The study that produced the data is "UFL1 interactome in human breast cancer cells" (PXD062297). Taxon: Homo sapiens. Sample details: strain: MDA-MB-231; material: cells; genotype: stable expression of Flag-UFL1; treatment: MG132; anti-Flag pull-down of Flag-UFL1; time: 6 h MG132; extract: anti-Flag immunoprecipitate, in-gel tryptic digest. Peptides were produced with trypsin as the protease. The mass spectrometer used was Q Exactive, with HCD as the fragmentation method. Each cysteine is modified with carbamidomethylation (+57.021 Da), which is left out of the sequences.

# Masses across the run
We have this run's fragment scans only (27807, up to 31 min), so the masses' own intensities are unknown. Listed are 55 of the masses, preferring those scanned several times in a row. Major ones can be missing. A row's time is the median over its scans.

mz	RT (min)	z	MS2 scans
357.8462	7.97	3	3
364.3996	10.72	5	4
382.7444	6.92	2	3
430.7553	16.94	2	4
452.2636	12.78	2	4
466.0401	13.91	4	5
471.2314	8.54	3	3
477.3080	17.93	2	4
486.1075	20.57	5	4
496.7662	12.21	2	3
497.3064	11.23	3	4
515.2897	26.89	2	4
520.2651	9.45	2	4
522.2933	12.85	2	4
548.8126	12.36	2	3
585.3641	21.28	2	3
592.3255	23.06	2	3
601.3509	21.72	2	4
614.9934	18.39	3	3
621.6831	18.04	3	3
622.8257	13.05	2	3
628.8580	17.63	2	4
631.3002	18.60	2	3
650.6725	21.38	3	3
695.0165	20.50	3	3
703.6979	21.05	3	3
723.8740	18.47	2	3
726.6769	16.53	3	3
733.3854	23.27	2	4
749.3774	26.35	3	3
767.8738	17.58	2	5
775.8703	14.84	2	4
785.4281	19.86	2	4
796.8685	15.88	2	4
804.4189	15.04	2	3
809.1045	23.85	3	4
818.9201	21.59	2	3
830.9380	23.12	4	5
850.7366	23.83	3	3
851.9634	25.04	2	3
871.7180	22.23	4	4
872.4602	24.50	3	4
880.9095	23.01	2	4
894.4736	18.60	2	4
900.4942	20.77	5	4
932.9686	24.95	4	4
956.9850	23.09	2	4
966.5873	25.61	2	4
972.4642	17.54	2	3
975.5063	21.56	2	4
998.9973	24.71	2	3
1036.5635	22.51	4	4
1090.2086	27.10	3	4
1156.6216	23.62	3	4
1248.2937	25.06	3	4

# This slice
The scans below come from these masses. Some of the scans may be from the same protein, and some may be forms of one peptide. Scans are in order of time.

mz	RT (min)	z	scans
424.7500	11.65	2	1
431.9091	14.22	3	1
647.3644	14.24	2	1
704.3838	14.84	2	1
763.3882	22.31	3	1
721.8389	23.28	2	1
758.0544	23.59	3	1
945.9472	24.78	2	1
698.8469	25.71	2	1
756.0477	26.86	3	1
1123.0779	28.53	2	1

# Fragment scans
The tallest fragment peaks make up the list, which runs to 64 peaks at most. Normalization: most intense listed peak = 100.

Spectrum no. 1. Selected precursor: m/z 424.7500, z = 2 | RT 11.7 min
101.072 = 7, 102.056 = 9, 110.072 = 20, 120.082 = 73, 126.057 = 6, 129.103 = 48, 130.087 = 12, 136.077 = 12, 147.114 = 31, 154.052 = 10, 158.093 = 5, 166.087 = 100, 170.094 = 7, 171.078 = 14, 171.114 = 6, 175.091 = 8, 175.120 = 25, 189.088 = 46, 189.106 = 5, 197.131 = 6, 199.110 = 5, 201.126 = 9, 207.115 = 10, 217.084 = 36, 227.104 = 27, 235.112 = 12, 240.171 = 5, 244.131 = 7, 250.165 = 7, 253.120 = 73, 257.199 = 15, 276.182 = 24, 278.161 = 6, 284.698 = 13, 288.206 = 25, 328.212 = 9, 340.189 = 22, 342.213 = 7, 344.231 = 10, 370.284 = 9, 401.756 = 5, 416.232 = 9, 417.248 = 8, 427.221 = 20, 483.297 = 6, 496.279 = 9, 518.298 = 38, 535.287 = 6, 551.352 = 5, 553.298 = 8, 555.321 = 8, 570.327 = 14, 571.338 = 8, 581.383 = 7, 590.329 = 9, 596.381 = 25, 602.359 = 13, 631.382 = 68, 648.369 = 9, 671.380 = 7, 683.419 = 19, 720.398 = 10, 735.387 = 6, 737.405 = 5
Assignments: [(166.087, "y1"), (253.120, "y2"), (720.398, "y6"), (257.199, "b2"), (483.297, "b4"), (596.381, "b5"), (683.419, "b6"), (342.213, "b6^2+"), (235.112, "y2-18"), (240.171, "b2-17"), (340.189, "int(PEI)"), (427.221, "int(PEIS)"), (102.056, "imm(E)"), (120.082, "imm(F)")]
Match: KKPEISF
Confidence: 0.95

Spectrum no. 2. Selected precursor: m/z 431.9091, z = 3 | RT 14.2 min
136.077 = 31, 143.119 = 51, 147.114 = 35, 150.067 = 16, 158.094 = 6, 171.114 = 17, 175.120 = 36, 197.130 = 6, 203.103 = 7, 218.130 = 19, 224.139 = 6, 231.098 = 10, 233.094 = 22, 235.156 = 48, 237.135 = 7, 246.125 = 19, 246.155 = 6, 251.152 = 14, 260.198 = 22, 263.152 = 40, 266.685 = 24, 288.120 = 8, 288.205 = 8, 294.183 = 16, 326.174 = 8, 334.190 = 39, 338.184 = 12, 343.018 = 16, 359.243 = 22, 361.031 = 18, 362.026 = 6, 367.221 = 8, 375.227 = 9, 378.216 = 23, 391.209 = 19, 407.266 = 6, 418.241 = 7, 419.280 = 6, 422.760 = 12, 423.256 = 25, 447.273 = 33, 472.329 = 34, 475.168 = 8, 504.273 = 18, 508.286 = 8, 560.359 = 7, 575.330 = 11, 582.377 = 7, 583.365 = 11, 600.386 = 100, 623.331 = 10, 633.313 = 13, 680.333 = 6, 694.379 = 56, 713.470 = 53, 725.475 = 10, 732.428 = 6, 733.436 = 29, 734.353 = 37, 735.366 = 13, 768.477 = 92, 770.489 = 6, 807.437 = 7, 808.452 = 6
Assignments: [(147.114, "y1"), (260.198, "y2"), (375.227, "y3"), (504.273, "y4"), (633.313, "y5"), (734.353, "y6"), (197.130, "b2"), (334.190, "b3"), (447.273, "b4"), (224.139, "b4^2+"), (560.359, "b5"), (419.280, "a4")]
Match: PVHLITEEDLK
Confidence: 0.99

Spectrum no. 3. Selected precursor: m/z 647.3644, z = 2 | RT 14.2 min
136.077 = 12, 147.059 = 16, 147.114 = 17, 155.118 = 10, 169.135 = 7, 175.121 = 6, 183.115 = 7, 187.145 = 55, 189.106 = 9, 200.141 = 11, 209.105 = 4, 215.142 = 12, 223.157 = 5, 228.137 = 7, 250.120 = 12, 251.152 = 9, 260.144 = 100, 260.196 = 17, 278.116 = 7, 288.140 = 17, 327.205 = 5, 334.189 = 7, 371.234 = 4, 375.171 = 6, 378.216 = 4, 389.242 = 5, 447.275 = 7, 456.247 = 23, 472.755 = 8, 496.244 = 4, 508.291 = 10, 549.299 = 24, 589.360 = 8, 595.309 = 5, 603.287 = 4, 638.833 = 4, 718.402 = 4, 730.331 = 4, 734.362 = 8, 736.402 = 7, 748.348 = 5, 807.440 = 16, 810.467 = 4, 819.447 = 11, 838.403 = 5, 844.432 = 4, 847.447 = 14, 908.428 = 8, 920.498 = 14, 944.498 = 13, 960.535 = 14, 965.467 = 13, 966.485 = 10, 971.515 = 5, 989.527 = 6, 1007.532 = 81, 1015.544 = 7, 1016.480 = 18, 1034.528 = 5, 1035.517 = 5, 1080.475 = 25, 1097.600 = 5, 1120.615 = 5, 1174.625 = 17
The same neutral mass as scan 2, in a different charge state and at about the same time. Shared peaks include that scan's b3, b4, y1, y2 and y6.
Assignments: [(147.114, "y1"), (260.196, "y2"), (734.362, "y6"), (847.447, "y7"), (960.535, "y8"), (1097.600, "y9"), (549.299, "y9^2+"), (334.189, "b3"), (447.275, "b4"), (1034.528, "b9"), (169.135, "a2")]
Match: PVHLITEEDLK
Confidence: 0.90

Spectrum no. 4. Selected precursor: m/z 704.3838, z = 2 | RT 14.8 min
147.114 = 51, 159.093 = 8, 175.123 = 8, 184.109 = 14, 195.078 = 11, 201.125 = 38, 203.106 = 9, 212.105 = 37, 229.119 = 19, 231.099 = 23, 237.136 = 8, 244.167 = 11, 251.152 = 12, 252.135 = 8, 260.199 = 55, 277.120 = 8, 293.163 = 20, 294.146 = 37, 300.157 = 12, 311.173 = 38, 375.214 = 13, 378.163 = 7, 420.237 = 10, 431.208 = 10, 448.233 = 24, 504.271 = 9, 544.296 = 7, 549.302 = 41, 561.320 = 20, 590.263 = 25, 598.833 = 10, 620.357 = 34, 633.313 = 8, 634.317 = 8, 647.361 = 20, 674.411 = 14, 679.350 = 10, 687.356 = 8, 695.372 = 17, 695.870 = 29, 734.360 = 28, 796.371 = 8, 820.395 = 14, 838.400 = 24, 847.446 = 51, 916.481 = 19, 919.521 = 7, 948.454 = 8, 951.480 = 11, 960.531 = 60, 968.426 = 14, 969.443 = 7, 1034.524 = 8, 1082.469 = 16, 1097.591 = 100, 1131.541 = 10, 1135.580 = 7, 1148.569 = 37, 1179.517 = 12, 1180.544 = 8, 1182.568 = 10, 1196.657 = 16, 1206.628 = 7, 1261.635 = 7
Compared with scan 3, this peptide measures about 114.04 Da heavier. The peaks in common include that scan's y1, y2, y6, y7, y8, y9 and y9^2+. Shifted by that mass: scan 3's b3 to 448.233 (b4 here), b4 to 561.320 (b5 here), b9 to 1148.569 (b10 here).
Assignments: [(147.114, "y1"), (260.199, "y2"), (504.271, "y4"), (633.313, "y5"), (734.360, "y6"), (847.446, "y7"), (960.531, "y8"), (1097.591, "y9"), (549.302, "y9^2+"), (1196.657, "y10"), (598.833, "y10^2+"), (647.361, "y11^2+"), (212.105, "b2"), (311.173, "b3"), (448.233, "b4"), (561.320, "b5"), (1148.569, "b10"), (195.078, "b2-17"), (293.163, "b3-18"), (294.146, "b3-17"), (431.208, "b4-17"), (544.296, "b5-17"), (1131.541, "b10-17"), (184.109, "a2"), (420.237, "a4"), (695.372, "precursor-18^2+"), (695.870, "precursor-17^2+"), (201.125, "int(DL-28)"), (203.106, "int(TE-28)"), (229.119, "int(DL)"), (231.099, "int(TE)"), (237.136, "int(VH)"), (251.152, "int(HL)")]
Match: NPVHLITEEDLK
Confidence: 0.99

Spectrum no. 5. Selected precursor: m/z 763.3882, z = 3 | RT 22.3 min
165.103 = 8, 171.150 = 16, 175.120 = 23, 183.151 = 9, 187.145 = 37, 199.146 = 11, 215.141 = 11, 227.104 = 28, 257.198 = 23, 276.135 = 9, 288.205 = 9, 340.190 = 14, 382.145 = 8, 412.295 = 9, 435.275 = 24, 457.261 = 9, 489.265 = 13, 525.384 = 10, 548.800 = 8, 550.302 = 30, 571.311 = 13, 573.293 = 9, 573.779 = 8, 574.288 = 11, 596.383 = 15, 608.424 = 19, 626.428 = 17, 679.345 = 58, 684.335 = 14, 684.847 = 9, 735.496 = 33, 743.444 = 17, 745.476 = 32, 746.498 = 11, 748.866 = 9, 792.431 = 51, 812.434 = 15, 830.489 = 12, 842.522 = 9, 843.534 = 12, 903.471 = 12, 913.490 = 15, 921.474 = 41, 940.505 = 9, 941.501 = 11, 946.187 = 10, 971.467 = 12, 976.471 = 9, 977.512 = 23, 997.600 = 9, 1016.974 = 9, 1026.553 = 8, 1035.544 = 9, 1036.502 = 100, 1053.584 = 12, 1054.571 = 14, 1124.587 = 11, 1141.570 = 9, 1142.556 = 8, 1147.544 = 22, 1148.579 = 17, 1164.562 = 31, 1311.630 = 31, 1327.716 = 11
Assignments: [(175.120, "y1"), (288.205, "y2"), (435.275, "y3"), (550.302, "y4"), (679.345, "y5"), (792.431, "y6"), (921.474, "y7"), (1036.502, "y8"), (1164.562, "y9"), (1311.630, "y10"), (257.198, "b2"), (596.383, "b5"), (830.489, "b7"), (977.512, "b8"), (489.265, "b8^2+"), (1124.587, "b9"), (684.335, "b11^2+"), (748.866, "b12^2+"), (903.471, "y7-18"), (1147.544, "y9-17"), (573.779, "y9-18^2+"), (227.104, "int(PE)"), (276.135, "int(FQ)"), (340.190, "int(PEI)"), (382.145, "int(SFM[Oxidation])"), (574.288, "int(PEISF)")]
Match: KKPEISFM[Oxidation]FQDEIEDFLR
Confidence: 0.99

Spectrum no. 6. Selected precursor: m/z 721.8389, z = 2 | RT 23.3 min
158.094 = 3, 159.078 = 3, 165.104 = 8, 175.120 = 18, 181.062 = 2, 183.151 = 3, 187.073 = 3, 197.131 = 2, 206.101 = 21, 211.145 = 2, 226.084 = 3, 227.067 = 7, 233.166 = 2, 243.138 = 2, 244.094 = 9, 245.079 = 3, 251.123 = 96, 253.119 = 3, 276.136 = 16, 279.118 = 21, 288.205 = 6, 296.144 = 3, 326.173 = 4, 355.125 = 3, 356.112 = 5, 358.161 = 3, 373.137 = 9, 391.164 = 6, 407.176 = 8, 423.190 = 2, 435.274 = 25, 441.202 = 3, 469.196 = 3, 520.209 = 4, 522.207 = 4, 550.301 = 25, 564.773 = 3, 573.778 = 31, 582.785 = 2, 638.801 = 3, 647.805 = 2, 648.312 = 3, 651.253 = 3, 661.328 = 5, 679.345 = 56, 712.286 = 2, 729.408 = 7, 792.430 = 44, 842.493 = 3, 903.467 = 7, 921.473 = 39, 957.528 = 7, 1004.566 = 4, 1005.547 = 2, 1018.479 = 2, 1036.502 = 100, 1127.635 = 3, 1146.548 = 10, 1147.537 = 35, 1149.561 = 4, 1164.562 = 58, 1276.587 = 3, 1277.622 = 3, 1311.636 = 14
Compared with scan 5, this peptide measures about 845.48 Da lighter. The peaks in common include scan 5's y3, y4, y5, y6, y7, y8, y9 and y10.
Assignments: [(175.120, "y1"), (288.205, "y2"), (435.274, "y3"), (550.301, "y4"), (679.345, "y5"), (792.430, "y6"), (921.473, "y7"), (1036.502, "y8"), (1164.562, "y9"), (582.785, "y9^2+"), (1311.636, "y10"), (279.118, "b2"), (407.176, "b3"), (522.207, "b4"), (651.253, "b5"), (158.094, "y1-17"), (661.328, "y5-18"), (903.467, "y7-18"), (1146.548, "y9-18"), (1147.537, "y9-17"), (573.778, "y9-18^2+"), (647.805, "y10-17^2+"), (251.123, "a2"), (227.067, "int(DE-18)"), (243.138, "int(EI)"), (244.094, "int(QD)"), (245.079, "int(DE)"), (276.136, "int(FQ)"), (355.125, "int(QDE-18)"), (358.161, "int(DEI)"), (373.137, "int(QDE)"), (391.164, "int(FQD)"), (520.209, "int(FQDE)"), (648.312, "y10-17^2+ isotope")]
Match: MFQDEIEDFLR
Confidence: 0.99

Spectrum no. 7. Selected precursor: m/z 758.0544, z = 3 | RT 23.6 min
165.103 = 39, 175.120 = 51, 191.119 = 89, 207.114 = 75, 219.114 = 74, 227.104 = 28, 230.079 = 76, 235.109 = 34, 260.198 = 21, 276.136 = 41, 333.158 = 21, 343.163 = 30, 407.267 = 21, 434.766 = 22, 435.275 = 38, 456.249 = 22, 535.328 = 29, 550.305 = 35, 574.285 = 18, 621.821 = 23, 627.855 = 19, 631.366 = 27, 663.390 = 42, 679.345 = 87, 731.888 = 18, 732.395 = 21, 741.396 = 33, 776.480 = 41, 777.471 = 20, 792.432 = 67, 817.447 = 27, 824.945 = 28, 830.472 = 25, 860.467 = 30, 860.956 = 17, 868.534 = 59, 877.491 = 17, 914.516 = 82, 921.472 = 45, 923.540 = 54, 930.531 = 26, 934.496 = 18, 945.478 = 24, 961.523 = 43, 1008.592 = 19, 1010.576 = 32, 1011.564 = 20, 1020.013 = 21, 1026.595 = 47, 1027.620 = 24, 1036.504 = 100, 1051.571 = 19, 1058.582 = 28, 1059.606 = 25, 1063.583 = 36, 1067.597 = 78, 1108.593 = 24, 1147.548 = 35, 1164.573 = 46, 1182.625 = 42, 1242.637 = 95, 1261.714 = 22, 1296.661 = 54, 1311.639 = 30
Against scan 5, the neutral mass is about 16.00 Da lighter. Recurring here: scan 5's y3, y4, y5, y6, y7, y8, y9 and y10. Moved by the same mass: that scan's b8 to 961.523, b9 to 1108.593.
Assignments: [(175.120, "y1"), (435.275, "y3"), (550.305, "y4"), (679.345, "y5"), (792.432, "y6"), (921.472, "y7"), (1036.504, "y8"), (1164.573, "y9"), (1311.639, "y10"), (830.472, "b7"), (961.523, "b8"), (1108.593, "b9"), (1147.548, "y9-17")]
Match: KKPEISFMFQDEIEDFLR
Confidence: 0.99

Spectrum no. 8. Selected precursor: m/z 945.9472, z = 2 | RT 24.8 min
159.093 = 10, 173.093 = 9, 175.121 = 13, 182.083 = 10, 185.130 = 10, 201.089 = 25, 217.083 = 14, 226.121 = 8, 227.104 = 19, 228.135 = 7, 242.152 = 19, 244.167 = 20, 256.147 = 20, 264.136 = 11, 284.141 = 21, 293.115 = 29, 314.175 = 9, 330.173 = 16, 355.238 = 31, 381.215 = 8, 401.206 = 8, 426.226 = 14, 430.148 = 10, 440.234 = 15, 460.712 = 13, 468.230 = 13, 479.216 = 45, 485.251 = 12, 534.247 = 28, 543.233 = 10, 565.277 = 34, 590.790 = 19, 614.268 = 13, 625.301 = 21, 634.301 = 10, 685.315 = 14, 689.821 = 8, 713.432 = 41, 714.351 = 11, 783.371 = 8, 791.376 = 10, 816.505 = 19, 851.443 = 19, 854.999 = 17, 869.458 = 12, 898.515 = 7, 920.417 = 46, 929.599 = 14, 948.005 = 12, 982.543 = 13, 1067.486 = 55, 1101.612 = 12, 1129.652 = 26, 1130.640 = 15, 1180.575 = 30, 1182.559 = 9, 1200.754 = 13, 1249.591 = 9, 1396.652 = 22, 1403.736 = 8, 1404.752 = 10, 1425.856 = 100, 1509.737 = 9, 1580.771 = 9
Assignments: [(182.083, "y1"), (565.277, "b5"), (791.376, "b7"), (920.417, "b8"), (460.712, "b8^2+"), (1067.486, "b9"), (534.247, "b9^2+"), (1180.575, "b10"), (590.790, "b10^2+"), (634.301, "b11^2+"), (1396.652, "b12"), (1509.737, "b13"), (1580.771, "b14"), (293.115, "y2-18"), (1249.591, "b11-18"), (625.301, "b11-18^2+"), (689.821, "b12-18^2+"), (314.175, "int(ELA)"), (401.206, "int(SELA)")]
Match: HIQDAPEEFISELAEY
Confidence: 0.99

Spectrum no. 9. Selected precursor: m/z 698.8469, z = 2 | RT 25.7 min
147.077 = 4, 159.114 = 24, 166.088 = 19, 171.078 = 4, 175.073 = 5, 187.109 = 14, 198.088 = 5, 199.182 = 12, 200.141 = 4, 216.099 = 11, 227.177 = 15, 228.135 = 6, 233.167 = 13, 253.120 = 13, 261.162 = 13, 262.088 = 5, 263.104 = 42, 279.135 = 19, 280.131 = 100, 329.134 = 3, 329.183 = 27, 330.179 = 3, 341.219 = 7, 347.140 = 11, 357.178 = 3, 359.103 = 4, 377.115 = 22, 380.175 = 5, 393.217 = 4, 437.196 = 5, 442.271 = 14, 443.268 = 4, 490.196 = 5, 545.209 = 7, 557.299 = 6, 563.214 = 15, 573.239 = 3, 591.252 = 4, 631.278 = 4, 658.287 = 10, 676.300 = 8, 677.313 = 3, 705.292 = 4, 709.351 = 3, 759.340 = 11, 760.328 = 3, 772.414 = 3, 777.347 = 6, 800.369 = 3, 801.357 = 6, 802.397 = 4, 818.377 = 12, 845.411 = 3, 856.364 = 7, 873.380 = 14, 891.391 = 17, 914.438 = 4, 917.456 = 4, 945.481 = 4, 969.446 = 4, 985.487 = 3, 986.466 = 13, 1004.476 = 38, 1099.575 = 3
Assignments: [(280.131, "y2"), (393.217, "y3"), (187.109, "b2"), (347.140, "b3"), (563.214, "b5"), (676.300, "b6"), (777.347, "b7"), (891.391, "b8"), (1004.476, "b9"), (263.104, "y2-17"), (545.209, "b5-18"), (658.287, "b6-18"), (759.340, "b7-18"), (873.380, "b8-18"), (986.466, "b9-18"), (159.114, "a2"), (198.088, "int(TN-18)"), (199.182, "int(LI-28)"), (200.141, "int(NL-28)"), (216.099, "int(TN)"), (227.177, "int(LI)"), (228.135, "int(NL)"), (233.167, "int(IF-28)"), (261.162, "int(IF)"), (262.088, "int(CT)"), (329.183, "int(ITN)"), (341.219, "int(NLI)"), (359.103, "int(CTD-18)"), (377.115, "int(CTD)"), (442.271, "int(ITNL)"), (490.196, "int(CTDI)")]
Match: SVCTDITNLIFN
Confidence: 0.99

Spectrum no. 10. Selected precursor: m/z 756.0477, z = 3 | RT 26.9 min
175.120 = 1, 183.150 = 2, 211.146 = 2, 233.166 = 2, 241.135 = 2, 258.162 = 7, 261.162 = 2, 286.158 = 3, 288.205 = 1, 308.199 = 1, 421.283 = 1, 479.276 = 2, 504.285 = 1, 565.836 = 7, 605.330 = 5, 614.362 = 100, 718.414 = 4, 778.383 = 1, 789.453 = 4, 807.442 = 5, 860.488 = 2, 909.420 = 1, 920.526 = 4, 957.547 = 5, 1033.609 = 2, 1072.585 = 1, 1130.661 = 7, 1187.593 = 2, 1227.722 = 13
Assignments: [(175.120, "y1"), (288.205, "y2"), (504.285, "y4"), (605.330, "y5"), (718.414, "y6"), (789.453, "y7"), (860.488, "y8"), (957.547, "y9"), (479.276, "y9^2+"), (1187.593, "y11"), (261.162, "b2"), (778.383, "b7"), (909.420, "b8"), (233.166, "a2")]
Match: FLASDLMMAVDDPAAITSEIR
Confidence: 0.99

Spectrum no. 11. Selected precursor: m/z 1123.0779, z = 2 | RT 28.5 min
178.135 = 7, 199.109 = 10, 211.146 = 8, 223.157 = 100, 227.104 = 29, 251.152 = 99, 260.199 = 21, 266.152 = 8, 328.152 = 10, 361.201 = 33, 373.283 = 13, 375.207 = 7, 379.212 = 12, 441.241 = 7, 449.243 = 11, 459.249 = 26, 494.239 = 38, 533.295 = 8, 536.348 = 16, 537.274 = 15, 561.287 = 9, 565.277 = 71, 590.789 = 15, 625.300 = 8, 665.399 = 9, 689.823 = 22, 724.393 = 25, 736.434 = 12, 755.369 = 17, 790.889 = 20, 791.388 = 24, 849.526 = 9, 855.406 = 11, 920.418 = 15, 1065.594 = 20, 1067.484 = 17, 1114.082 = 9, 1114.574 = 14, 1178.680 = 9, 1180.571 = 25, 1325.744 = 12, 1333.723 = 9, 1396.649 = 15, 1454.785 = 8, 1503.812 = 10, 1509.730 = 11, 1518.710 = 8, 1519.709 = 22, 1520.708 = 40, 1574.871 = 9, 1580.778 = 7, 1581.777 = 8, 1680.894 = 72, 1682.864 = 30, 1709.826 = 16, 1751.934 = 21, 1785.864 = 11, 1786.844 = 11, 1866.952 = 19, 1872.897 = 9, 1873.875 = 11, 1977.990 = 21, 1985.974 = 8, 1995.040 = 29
Compared with scan 8, this peptide measures about 354.26 Da heavier. Recurring here: scan 8's b5, b8, b9, b10, b10^2+, b12, b13 and b14. Shifted by that mass: scan 8's y1 to 536.348 (y4 here).
Assignments: [(260.199, "y2"), (373.283, "y3"), (536.348, "y4"), (665.399, "y5"), (736.434, "y6"), (849.526, "y7"), (1065.594, "y9"), (533.295, "y9^2+"), (1178.680, "y10"), (1325.744, "y11"), (1454.785, "y12"), (1680.894, "y14"), (1751.934, "y15"), (1866.952, "y16"), (251.152, "b2"), (379.212, "b3"), (494.239, "b4"), (565.277, "b5"), (920.418, "b8"), (1067.484, "b9"), (1180.571, "b10"), (590.789, "b10^2+"), (1396.649, "b12"), (1509.730, "b13"), (755.369, "b13^2+"), (1580.778, "b14"), (790.889, "b14^2+"), (1709.826, "b15"), (855.406, "b15^2+"), (1872.897, "b16"), (1985.974, "b17"), (1977.990, "y17-17"), (361.201, "b3-18"), (625.300, "b11-18^2+"), (689.823, "b12-18^2+"), (223.157, "a2"), (1114.082, "precursor-18^2+"), (1114.574, "precursor-17^2+"), (199.109, "int(PE-28)"), (227.104, "int(PE)"), (791.388, "b14^2+ isotope"), (1581.777, "b14 isotope")]
Match: HIQDAPEEFISELAEYLIK
Confidence: 0.99

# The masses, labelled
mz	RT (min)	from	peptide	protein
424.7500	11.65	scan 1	KKPEISF	UFL1
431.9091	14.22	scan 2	PVHLITEEDLK	UFL1
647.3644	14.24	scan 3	PVHLITEEDLK	UFL1
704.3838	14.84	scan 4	NPVHLITEEDLK	UFL1
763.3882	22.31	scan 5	KKPEISFM[Oxidation]FQDEIEDFLR	UFL1
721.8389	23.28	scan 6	MFQDEIEDFLR	UFL1
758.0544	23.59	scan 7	KKPEISFMFQDEIEDFLR	UFL1
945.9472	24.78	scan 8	HIQDAPEEFISELAEY	UFL1
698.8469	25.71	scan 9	SVCTDITNLIFN	UFL1
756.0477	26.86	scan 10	FLASDLMMAVDDPAAITSEIR	UFL1
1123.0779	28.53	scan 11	HIQDAPEEFISELAEYLIK	UFL1

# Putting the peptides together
- Scans 1, 2, 3, 4, 5, 6, 7, 8, 9, 10 and 11: 9 peptides of E3 UFM1-protein ligase 1 (UFL1, O94874). These scans cover residues 391-402, 470-487, 489-507 and 576-608 of its 794 residues.